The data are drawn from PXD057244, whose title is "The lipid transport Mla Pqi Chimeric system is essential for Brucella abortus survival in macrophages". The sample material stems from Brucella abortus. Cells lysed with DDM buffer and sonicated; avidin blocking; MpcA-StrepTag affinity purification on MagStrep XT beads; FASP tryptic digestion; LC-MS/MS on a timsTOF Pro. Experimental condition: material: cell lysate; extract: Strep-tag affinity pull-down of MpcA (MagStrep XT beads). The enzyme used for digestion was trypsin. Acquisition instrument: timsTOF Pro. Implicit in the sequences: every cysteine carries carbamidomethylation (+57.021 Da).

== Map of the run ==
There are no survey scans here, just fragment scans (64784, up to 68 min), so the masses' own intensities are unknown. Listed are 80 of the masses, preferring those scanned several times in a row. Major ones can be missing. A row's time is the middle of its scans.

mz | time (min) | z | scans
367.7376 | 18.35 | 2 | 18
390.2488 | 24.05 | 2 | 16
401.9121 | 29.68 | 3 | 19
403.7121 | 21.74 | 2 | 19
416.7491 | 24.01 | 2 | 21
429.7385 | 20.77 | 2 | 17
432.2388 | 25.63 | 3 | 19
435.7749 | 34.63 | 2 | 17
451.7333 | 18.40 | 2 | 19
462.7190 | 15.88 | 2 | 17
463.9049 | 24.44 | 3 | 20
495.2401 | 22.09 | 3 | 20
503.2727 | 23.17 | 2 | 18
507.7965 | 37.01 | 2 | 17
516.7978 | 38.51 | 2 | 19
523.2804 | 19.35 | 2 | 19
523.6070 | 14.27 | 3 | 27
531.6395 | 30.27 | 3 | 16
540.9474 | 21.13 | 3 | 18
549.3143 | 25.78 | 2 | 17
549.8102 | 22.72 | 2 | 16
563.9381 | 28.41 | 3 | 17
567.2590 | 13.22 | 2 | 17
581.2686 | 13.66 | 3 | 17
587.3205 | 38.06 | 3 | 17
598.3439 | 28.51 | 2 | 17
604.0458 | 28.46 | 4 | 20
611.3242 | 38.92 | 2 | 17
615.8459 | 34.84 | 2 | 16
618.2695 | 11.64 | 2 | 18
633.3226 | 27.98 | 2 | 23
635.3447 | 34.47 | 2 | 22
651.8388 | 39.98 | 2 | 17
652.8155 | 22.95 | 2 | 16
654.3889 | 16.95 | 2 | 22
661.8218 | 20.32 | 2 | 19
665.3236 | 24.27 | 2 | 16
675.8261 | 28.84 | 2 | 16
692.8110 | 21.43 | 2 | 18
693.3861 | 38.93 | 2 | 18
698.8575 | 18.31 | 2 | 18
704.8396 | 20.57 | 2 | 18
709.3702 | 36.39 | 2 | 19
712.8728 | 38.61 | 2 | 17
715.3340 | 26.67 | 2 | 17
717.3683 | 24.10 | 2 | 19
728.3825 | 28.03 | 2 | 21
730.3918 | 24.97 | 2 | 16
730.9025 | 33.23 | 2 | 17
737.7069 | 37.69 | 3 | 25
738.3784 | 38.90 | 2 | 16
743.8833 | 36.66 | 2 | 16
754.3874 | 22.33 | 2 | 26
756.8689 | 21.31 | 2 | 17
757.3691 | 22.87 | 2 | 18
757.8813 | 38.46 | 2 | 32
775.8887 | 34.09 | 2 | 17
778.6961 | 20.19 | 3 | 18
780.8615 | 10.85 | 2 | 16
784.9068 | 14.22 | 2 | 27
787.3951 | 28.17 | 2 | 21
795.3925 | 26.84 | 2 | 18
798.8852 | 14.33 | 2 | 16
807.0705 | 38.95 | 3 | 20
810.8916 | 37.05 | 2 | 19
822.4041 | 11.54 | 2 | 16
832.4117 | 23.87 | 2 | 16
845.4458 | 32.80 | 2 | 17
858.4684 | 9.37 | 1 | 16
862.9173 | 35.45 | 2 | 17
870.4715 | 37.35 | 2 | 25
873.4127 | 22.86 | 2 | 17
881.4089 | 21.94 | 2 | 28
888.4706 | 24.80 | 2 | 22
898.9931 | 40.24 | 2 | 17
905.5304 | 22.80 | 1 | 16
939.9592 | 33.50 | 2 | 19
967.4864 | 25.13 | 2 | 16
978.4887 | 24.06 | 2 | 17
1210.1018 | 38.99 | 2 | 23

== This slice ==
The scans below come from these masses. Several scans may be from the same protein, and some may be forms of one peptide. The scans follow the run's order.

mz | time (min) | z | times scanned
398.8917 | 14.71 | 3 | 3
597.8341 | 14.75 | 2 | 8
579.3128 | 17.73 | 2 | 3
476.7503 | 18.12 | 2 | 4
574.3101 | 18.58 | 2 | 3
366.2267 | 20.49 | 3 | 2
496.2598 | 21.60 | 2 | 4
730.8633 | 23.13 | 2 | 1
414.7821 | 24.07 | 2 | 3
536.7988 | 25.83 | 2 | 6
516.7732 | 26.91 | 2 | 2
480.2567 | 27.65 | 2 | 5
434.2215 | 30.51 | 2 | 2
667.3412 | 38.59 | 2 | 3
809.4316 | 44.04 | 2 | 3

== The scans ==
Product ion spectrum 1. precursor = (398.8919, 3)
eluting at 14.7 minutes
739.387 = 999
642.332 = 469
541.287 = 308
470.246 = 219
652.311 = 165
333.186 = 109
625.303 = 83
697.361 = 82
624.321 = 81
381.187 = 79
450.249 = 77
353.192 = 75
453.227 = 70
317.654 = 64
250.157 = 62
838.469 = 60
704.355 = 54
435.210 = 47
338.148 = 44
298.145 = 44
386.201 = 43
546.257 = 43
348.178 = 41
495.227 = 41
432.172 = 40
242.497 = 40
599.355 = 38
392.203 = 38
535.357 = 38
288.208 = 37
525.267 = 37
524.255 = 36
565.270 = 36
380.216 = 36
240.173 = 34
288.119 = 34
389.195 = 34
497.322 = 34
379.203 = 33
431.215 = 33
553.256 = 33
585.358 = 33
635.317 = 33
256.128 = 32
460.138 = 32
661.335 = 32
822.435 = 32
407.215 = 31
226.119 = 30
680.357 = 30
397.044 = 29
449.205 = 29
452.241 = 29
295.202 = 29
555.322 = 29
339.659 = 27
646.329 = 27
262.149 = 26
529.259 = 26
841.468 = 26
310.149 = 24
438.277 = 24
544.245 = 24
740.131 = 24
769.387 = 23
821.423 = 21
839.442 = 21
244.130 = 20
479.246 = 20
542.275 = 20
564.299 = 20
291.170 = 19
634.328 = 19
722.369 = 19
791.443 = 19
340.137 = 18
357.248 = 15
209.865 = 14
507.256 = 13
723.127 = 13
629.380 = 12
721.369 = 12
Matched peaks: {"262.149": "y2", "333.186": "y3", "470.246": "y4", "541.287": "y5", "642.332": "y6", "739.387": "y7", "838.469": "y8", "244.130": "b3", "452.241": "y4-H2O", "453.227": "y4-NH3", "524.255": "y5-NH3", "624.321": "y6-H2O", "625.303": "y6-NH3", "721.369": "y7-H2O", "722.369": "y7-NH3", "821.423": "y8-NH3", "226.119": "b3-H2O", "438.277": "b5-H2O", "310.149": "TAH internal", "381.187": "TAHA internal", "565.270": "PTAHAS internal"}
Sequences that fit:
- ATAIVPTAHASR [99%]
Protein: DUF2218 domain-containing protein (BruAb1_1279, Q57CL8)

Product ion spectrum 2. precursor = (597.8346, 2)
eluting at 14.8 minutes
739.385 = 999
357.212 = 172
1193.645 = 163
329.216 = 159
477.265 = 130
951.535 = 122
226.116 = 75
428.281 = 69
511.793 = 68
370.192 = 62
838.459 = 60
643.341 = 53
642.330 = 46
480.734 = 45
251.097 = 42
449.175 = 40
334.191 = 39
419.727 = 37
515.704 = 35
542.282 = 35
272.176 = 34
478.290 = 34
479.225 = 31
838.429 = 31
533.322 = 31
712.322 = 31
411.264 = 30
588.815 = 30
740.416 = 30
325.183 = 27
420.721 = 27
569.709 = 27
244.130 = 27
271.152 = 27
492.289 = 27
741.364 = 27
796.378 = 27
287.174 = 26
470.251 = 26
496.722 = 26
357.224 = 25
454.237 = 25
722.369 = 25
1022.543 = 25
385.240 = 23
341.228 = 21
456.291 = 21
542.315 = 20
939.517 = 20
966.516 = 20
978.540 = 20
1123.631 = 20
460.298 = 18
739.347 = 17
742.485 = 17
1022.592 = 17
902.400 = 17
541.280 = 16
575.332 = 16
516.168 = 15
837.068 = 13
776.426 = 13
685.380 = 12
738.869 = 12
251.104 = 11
The same neutral mass as scan 1, at another charge and at about the same time. Shared peaks include scan 1's b3, y4, y5, y6, y7 and y8.
Matched peaks: {"470.251": "y4", "541.280": "y5", "642.330": "y6", "739.385": "y7", "370.192": "y7 2+", "838.459": "y8", "419.727": "y8 2+", "951.535": "y9", "1022.592": "y10", "511.793": "y10 2+", "1123.631": "y11", "244.130": "b3", "357.212": "b4", "722.369": "y7-NH3", "226.116": "b3-H2O", "329.216": "a4", "411.264": "IVPT internal"}
Sequences that fit:
- ATAIVPTAHASR [99%]
Protein: DUF2218 domain-containing protein (BruAb1_1279, Q57CL8)

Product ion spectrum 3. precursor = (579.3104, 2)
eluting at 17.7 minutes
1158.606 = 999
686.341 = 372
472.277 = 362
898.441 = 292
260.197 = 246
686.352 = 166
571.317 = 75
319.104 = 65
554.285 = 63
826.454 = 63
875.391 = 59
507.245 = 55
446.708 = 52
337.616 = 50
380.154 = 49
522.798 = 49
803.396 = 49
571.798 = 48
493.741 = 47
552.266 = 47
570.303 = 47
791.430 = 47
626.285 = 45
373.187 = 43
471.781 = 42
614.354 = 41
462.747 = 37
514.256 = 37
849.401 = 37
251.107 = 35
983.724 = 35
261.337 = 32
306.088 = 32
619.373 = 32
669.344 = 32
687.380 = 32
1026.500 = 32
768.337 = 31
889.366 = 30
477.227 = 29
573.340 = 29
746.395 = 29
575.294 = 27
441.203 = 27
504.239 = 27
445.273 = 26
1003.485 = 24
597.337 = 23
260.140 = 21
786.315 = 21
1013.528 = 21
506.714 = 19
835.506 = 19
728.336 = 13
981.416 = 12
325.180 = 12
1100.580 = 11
Matched peaks: {"260.197": "y2", "472.277": "y4", "571.317": "b5", "686.352": "b6", "898.441": "b8", "441.203": "b4-NH3", "554.285": "b5-NH3", "570.303": "precursor-H2O 2+"}
Sequences that fit:
- RATEIDPDLK [90%]
Protein: Response regulator receiver protein CpdR (cpdR, Q2YIF7)

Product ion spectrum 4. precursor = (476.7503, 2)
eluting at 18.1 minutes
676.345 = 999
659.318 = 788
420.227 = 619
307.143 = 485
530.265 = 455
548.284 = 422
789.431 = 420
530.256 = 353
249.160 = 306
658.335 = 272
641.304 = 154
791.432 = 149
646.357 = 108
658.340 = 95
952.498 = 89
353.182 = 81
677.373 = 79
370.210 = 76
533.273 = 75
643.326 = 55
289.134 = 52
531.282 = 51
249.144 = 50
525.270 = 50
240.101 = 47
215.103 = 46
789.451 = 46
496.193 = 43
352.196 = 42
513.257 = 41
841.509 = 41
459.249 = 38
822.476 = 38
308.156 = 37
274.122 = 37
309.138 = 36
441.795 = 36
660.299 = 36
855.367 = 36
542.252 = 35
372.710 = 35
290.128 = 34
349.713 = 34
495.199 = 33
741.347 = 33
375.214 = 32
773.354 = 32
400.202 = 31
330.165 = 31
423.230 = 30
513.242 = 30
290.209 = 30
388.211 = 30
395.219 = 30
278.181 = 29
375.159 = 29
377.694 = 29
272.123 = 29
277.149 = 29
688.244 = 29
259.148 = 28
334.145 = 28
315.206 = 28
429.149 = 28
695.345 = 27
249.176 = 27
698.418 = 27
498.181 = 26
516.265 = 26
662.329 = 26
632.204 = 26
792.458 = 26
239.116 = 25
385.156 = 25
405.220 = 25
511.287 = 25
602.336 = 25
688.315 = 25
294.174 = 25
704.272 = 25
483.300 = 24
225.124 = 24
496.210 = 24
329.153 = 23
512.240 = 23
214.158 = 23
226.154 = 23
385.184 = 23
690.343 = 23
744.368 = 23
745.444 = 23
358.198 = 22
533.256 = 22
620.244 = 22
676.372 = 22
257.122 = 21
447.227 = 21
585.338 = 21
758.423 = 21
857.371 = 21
Matched peaks: {"307.143": "y2", "420.227": "y3", "548.284": "y4", "676.345": "y5", "789.431": "y6", "395.219": "y6 2+", "533.273": "b4", "646.357": "b5", "289.134": "y2-H2O", "659.318": "y5-NH3", "330.165": "y5-NH3 2+", "259.148": "b2-H2O", "249.160": "a2", "952.498": "precursor", "257.122": "QQ internal", "274.122": "LC internal", "370.210": "LQQ internal"}
Sequences that fit:
- YLQQLCK [99%]
Protein: DUF2218 domain-containing protein (BruAb1_1279, Q57CL8)

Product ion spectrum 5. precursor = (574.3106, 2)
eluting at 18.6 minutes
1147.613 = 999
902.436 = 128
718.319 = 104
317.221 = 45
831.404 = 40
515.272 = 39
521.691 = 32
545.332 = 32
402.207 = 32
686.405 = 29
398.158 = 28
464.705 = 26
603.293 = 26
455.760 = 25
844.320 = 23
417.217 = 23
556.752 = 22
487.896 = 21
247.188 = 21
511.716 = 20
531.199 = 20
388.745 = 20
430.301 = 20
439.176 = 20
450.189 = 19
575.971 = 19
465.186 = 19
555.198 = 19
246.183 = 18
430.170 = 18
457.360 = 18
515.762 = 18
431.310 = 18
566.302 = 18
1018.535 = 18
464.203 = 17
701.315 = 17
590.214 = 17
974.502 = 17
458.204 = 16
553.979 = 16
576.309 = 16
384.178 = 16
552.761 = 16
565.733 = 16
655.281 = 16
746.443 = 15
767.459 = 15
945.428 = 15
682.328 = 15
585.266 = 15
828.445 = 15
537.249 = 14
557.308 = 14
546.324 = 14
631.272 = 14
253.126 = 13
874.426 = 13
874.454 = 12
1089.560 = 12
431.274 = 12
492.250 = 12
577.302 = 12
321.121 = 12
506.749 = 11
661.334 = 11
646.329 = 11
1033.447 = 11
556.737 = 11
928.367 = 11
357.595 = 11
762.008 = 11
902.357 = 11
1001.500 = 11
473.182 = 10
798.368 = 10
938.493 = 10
Matched peaks: {"246.183": "y2", "317.221": "y3", "430.301": "y4", "545.332": "y5", "828.445": "y8", "603.293": "b5", "718.319": "b6", "831.404": "b7", "902.436": "b8", "1001.500": "b9", "492.250": "b9-H2O 2+", "1147.613": "precursor"}
Sequences that fit:
- RYPADDIAVK [99%]
Protein: Iron compound ABC transporter, periplasmic iron compound-binding protein (BruAb2_0476, Q578N6)

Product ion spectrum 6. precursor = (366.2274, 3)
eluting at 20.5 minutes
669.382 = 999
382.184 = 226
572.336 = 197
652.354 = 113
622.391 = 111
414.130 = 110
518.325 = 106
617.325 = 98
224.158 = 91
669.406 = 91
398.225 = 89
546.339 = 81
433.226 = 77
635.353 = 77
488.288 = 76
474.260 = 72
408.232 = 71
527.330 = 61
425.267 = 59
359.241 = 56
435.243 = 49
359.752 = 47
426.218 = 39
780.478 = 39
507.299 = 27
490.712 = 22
Matched peaks: {"425.267": "y3", "572.336": "y4", "669.382": "y5", "408.232": "y3-NH3", "652.354": "y5-NH3", "382.184": "PFH internal"}
Sequences that fit:
- VLSKPFHLR [90%]
Protein: Response regulator receiver protein CpdR (cpdR, Q2YIF7)

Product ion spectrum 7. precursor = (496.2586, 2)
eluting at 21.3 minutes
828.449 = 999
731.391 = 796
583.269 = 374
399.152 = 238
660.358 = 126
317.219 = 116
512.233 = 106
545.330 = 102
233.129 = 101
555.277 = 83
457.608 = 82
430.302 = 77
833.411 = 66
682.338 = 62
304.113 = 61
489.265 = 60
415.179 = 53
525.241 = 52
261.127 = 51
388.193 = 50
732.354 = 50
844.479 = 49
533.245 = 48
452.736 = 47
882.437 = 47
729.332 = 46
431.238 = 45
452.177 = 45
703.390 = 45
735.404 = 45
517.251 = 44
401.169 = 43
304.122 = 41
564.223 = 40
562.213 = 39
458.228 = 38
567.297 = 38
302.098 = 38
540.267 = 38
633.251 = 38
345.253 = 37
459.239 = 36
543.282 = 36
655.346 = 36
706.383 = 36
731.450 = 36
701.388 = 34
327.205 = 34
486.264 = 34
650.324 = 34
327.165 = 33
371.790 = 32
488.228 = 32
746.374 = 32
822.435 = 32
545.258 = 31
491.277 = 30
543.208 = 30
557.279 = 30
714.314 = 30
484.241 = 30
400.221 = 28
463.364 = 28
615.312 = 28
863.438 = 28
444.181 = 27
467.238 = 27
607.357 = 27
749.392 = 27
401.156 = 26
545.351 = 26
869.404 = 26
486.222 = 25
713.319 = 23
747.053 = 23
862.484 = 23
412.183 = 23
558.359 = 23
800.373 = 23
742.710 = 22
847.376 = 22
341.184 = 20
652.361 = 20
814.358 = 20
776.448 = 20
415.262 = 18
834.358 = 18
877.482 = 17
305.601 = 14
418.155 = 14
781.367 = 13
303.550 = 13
Relative to scan 5, the neutral mass is about 156.10 Da lighter. The peaks in common include scan 5's y3, y4, y5 and y8. Shifted by that mass: scan 5's b6 to 562.213 (b5 here).
Matched peaks: {"317.219": "y3", "430.302": "y4", "545.330": "y5", "660.358": "y6", "731.391": "y7", "828.449": "y8", "261.127": "b2", "562.213": "b5", "233.129": "a2", "302.098": "ADD internal", "399.152": "PADD internal", "512.233": "PADDI internal", "583.269": "PADDIA internal"}
Sequences that fit:
- YPADDIAVK [99%]
Protein: Iron compound ABC transporter, periplasmic iron compound-binding protein (BruAb2_0476, Q578N6)

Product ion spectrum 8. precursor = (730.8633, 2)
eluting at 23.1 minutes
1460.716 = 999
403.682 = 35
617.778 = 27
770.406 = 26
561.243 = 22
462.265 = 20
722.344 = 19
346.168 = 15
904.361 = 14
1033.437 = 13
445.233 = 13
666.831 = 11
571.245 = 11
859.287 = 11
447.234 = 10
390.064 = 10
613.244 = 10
Matched peaks: {"462.265": "y3", "403.682": "y6 2+", "561.243": "y9 2+", "617.778": "y10 2+", "770.406": "b7", "445.233": "y3-NH3", "904.361": "y7-NH3", "722.344": "precursor-NH3 2+"}
Sequences that fit:
- ILLAEDDNDMRR [90%]
Protein: Response regulator receiver protein CpdR (cpdR, Q2YIF7)

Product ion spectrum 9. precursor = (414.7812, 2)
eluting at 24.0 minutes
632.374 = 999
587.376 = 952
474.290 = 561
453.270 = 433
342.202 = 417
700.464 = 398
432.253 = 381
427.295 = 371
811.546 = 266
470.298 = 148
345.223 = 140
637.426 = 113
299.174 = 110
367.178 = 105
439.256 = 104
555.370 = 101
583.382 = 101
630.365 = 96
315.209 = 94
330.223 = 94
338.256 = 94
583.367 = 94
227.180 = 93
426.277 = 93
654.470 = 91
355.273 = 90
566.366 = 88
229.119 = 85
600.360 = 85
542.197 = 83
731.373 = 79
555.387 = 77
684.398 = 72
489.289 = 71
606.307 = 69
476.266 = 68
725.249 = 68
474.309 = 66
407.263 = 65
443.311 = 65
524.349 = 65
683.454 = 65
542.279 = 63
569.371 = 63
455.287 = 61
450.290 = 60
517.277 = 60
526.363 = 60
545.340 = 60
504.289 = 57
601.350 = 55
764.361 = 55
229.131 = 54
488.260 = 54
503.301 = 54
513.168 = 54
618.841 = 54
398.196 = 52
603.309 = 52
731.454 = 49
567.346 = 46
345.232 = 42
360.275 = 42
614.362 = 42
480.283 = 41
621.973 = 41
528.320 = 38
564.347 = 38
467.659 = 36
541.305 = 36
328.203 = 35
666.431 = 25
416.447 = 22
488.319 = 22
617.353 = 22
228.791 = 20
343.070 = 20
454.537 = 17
Matched peaks: {"474.290": "y4", "587.376": "y5", "700.464": "y6", "355.273": "b3", "470.298": "b4", "583.382": "b5", "569.371": "y5-H2O", "453.270": "b4-NH3", "555.387": "a5", "342.202": "IID internal", "455.287": "IIDL internal"}
Sequences that fit:
- KIIDLVK [95%]
Protein: Transcriptional regulator, Cro/CI family (BruAb1_2132, Q57AA6)

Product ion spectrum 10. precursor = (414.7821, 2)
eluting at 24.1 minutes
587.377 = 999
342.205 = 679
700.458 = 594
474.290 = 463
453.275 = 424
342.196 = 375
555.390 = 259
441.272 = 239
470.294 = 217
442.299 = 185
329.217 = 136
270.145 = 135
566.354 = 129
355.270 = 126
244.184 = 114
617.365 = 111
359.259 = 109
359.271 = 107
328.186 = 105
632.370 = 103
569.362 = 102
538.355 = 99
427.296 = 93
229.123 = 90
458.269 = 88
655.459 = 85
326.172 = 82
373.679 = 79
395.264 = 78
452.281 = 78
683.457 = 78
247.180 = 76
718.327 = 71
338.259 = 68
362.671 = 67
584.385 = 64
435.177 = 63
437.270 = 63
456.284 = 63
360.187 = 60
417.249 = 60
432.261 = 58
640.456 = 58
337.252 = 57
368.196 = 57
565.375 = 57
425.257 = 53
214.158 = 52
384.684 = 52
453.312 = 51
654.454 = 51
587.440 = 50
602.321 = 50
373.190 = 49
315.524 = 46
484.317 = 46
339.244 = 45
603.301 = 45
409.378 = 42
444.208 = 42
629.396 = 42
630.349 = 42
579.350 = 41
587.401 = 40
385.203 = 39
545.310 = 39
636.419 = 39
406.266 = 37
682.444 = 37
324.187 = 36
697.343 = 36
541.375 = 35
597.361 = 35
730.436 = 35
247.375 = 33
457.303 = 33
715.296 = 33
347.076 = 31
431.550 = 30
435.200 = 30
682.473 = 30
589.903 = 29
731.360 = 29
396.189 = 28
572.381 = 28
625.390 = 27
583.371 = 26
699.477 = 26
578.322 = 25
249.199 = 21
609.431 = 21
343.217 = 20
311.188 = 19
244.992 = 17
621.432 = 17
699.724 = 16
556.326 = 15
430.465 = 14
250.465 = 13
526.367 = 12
Same precursor as scan 9 and at about the same time. The peaks in common include that scan's b3, b4, b5, y4, y5 and y6.
Matched peaks: {"359.271": "y3", "474.290": "y4", "587.377": "y5", "700.458": "y6", "355.270": "b3", "470.294": "b4", "583.371": "b5", "682.444": "b6", "456.284": "y4-H2O", "569.362": "y5-H2O", "452.281": "b4-H2O", "453.275": "b4-NH3", "565.375": "b5-H2O", "566.354": "b5-NH3", "442.299": "a4", "654.454": "a6", "406.266": "precursor-NH3 2+", "328.186": "DLV internal", "441.272": "IDLV internal"}
Sequences that fit:
- KIIDLVK [99%]
Protein: Transcriptional regulator, Cro/CI family (BruAb1_2132, Q57AA6)

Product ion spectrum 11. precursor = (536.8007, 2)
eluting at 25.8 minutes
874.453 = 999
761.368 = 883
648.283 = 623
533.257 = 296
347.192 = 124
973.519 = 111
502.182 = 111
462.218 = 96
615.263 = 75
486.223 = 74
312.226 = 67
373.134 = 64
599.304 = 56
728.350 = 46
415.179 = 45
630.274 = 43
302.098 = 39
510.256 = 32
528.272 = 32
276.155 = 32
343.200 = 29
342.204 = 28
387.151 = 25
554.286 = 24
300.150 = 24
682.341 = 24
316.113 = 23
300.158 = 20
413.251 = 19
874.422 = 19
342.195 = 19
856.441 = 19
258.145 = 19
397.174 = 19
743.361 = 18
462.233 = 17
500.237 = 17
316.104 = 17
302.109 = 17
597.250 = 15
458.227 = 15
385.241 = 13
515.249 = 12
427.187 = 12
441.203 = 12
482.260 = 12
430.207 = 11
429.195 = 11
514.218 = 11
Matched peaks: {"276.155": "y2", "347.192": "y3", "462.218": "y4", "533.257": "y5", "648.283": "y6", "761.368": "y7", "874.453": "y8", "973.519": "y9", "312.226": "b3", "258.145": "y2-H2O", "515.249": "y5-H2O", "630.274": "y6-H2O", "743.361": "y7-H2O", "856.441": "y8-H2O", "300.158": "LDA internal", "302.098": "DAD internal", "316.113": "DAE internal", "342.204": "ILD internal", "373.134": "DADA internal", "387.151": "ADAE internal", "415.179": "LDAD internal"}
Sequences that fit:
- VVILDADAEK [99%]
Protein: DUF2218 domain-containing protein (BruAb1_1279, Q57CL8)

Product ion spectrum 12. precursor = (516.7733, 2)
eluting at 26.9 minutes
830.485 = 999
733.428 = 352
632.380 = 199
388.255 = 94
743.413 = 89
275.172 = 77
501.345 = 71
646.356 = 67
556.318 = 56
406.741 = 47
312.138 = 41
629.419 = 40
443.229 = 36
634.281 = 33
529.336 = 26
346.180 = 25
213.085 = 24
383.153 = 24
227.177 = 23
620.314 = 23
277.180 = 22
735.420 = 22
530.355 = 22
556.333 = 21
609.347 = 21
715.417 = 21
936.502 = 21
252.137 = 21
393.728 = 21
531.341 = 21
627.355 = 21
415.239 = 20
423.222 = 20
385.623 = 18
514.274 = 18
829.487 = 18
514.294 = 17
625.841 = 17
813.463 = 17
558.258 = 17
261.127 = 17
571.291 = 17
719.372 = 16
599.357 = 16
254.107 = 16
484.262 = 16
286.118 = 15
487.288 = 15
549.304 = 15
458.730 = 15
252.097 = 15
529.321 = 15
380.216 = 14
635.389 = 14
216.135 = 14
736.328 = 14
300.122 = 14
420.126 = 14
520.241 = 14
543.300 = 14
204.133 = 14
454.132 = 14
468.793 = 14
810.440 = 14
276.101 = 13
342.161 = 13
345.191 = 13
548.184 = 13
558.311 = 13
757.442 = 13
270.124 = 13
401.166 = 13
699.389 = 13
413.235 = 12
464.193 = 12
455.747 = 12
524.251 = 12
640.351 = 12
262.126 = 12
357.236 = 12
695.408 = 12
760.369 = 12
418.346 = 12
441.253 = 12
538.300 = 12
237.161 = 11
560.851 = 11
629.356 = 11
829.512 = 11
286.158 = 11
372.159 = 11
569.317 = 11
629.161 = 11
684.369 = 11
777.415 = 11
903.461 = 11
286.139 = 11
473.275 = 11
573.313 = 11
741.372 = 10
Matched peaks: {"204.133": "y2", "275.172": "y3", "388.255": "y4", "501.345": "y5", "632.380": "y6", "733.428": "y7", "830.485": "y8", "300.122": "b3", "401.166": "b4", "715.417": "y7-H2O", "813.463": "y8-NH3", "406.741": "y8-H2O 2+", "383.153": "b4-H2O", "227.177": "II internal", "346.180": "TMI internal", "556.318": "PTMII internal", "627.355": "PTMIIA internal"}
Sequences that fit:
- SDPTMIIAGK [99%]
Protein: Iron compound ABC transporter, periplasmic iron compound-binding protein (BruAb2_0476, Q578N6)

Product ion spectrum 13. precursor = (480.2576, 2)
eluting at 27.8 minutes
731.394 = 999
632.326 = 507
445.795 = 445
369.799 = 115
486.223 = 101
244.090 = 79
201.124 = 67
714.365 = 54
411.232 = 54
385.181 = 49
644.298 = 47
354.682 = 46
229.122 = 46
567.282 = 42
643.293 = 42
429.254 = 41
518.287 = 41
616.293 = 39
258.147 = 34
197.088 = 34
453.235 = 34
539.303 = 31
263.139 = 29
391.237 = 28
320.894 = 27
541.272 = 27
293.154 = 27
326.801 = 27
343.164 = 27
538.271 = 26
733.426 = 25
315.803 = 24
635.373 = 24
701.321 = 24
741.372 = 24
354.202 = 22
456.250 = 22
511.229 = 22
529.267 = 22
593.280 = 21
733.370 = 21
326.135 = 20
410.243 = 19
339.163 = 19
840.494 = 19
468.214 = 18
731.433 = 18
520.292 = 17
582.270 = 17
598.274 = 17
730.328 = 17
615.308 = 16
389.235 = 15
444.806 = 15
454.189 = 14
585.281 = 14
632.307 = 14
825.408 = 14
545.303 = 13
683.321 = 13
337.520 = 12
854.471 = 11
Matched peaks: {"389.235": "y3", "518.287": "y4", "632.326": "y5", "731.394": "y6", "229.122": "b2", "258.147": "y2-H2O", "615.308": "y5-NH3", "714.365": "y6-NH3", "201.124": "a2", "343.164": "VNE internal", "486.223": "NEIE internal"}
Sequences that fit:
- DLVNEIEK [98%]
Protein: Response regulator receiver protein CpdR (cpdR, Q2YIF7)

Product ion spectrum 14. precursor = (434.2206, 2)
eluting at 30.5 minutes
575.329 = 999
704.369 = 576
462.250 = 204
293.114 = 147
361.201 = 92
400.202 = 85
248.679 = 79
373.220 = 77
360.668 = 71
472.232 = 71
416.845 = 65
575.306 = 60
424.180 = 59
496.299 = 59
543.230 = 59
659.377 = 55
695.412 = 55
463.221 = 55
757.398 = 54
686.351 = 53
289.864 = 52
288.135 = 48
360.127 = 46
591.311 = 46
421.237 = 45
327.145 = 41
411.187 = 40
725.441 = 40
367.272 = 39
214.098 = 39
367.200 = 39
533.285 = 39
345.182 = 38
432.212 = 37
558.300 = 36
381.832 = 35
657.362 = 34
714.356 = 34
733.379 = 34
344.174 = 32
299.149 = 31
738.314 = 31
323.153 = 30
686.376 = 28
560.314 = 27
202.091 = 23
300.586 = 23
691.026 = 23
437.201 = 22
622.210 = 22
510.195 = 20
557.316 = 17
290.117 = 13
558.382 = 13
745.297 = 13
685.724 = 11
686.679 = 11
Matched peaks: {"575.329": "y5", "704.369": "y6", "293.114": "b2", "557.316": "y5-H2O", "558.300": "y5-NH3", "686.351": "y6-H2O", "344.174": "y6-NH3 2+"}
Sequences that fit:
- YEKGTNR [60%]
Protein: Transcriptional regulator, Cro/CI family (BruAb1_2132, Q57AA6), if the peptide is right

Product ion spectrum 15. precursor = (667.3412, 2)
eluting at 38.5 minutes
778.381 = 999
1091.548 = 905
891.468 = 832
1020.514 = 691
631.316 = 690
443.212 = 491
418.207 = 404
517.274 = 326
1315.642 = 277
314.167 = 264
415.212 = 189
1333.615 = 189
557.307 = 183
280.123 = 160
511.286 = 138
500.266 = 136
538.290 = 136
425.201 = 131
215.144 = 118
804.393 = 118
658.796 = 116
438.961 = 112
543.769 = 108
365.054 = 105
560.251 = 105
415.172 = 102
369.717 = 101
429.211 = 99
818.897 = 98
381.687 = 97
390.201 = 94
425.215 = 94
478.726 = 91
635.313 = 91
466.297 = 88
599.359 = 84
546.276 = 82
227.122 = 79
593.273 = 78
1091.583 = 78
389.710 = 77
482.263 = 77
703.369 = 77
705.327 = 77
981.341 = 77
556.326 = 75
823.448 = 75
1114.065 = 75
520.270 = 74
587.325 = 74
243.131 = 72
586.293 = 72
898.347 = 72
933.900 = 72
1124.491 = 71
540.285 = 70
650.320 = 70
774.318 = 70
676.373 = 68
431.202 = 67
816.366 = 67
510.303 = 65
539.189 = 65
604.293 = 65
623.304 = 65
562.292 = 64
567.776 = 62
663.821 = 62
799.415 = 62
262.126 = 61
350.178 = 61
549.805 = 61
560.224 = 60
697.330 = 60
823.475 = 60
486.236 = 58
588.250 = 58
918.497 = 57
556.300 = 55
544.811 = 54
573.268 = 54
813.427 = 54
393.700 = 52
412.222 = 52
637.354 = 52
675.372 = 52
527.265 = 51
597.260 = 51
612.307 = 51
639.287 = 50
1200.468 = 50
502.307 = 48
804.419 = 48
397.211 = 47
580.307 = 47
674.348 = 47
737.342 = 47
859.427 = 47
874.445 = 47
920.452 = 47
Matched peaks: {"418.207": "y3", "517.274": "y4", "631.316": "y5", "778.381": "y6", "891.468": "y7", "1020.514": "y8", "1091.548": "y9", "546.276": "y9 2+", "243.131": "b2", "314.167": "b3", "443.212": "b4", "556.300": "b5", "703.369": "b6", "874.445": "y7-NH3", "425.201": "b4-H2O", "538.290": "b5-H2O", "675.372": "a6", "390.201": "EIF internal"}
Sequences that fit:
- ELAEIFNVQDR [99%]
Protein: Iron compound ABC transporter, periplasmic iron compound-binding protein (BruAb2_0476, Q578N6)

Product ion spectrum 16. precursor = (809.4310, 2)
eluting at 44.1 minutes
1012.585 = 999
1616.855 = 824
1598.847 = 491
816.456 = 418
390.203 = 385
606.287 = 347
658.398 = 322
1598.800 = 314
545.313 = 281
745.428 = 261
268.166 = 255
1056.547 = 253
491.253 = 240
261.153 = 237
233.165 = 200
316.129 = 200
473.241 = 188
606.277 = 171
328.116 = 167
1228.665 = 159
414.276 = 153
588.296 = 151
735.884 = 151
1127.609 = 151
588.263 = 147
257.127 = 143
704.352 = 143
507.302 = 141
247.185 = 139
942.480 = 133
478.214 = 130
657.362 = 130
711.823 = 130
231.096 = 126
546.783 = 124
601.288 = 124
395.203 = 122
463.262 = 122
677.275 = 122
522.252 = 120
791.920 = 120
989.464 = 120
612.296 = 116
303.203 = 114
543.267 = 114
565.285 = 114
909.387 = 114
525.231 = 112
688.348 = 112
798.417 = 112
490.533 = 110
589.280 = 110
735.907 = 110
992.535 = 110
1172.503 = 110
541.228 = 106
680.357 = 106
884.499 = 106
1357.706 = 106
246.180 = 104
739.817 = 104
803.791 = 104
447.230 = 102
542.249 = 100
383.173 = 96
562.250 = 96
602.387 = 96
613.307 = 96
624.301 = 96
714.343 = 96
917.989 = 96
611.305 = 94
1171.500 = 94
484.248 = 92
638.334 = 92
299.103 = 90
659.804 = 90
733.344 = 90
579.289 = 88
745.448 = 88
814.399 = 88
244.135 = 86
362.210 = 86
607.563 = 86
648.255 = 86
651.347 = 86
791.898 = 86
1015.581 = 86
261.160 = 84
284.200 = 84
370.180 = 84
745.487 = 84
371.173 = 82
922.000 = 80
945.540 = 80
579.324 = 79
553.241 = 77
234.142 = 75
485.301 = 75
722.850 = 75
Matched peaks: {"246.180": "y2", "414.276": "y4", "545.313": "y5", "658.398": "y6", "745.428": "y7", "1012.585": "y10", "1127.609": "y11", "1228.665": "y12", "1357.706": "y13", "735.907": "y14 2+", "261.160": "b2", "390.203": "b3", "491.253": "b4", "606.277": "b5", "473.241": "b4-H2O", "588.263": "b5-H2O", "233.165": "a2", "362.210": "a3", "268.166": "PVA internal"}
Sequences that fit:
- FLETDPVASLMPAVK [99%]
Protein: Iron compound ABC transporter, periplasmic iron compound-binding protein (BruAb2_0476, Q578N6)

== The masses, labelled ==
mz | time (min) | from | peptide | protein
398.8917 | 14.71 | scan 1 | ATAIVPTAHASR | DUF2218 domain-containing protein (Q57CL8)
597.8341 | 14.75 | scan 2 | ATAIVPTAHASR | DUF2218 domain-containing protein (Q57CL8)
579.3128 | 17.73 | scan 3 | RATEIDPDLK | cpdR
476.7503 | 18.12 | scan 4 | YLQQLCK | DUF2218 domain-containing protein (Q57CL8)
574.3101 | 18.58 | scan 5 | RYPADDIAVK | Iron compound ABC transporter, periplasmic iron compound-binding protein (Q578N6)
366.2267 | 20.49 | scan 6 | VLSKPFHLR | cpdR
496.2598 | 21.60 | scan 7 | YPADDIAVK | Iron compound ABC transporter, periplasmic iron compound-binding protein (Q578N6)
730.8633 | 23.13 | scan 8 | ILLAEDDNDMRR | cpdR
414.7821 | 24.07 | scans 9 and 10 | KIIDLVK | Transcriptional regulator, Cro/CI family (Q57AA6)
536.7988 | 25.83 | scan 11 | VVILDADAEK | DUF2218 domain-containing protein (Q57CL8)
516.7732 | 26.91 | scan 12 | SDPTMIIAGK | Iron compound ABC transporter, periplasmic iron compound-binding protein (Q578N6)
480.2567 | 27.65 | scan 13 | DLVNEIEK | cpdR
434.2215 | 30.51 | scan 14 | YEKGTNR (uncertain) | Transcriptional regulator, Cro/CI family (Q57AA6), if the peptide is right
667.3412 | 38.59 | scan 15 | ELAEIFNVQDR | Iron compound ABC transporter, periplasmic iron compound-binding protein (Q578N6)
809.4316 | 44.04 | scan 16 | FLETDPVASLMPAVK | Iron compound ABC transporter, periplasmic iron compound-binding protein (Q578N6)

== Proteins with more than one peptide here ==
- Scans 1, 2, 4 and 11: 3 peptides of DUF2218 domain-containing protein (BruAb1_1279, Q57CL8). These scans cover residues 4-22 and 46-55 of its 94 residues.
- Scans 3, 6, 8 and 13: 4 peptides of Response regulator receiver protein CpdR (cpdR, Q2YIF7). These scans cover residues 4-15, 66-75 and 99-115 of its 120 residues.
- Scans 5, 7, 12, 15 and 16: 5 peptides of Iron compound ABC transporter, periplasmic iron compound-binding protein (BruAb2_0476, Q578N6). These scans cover residues 178-188, 268-277, 282-291 and 294-308 of its 344 residues.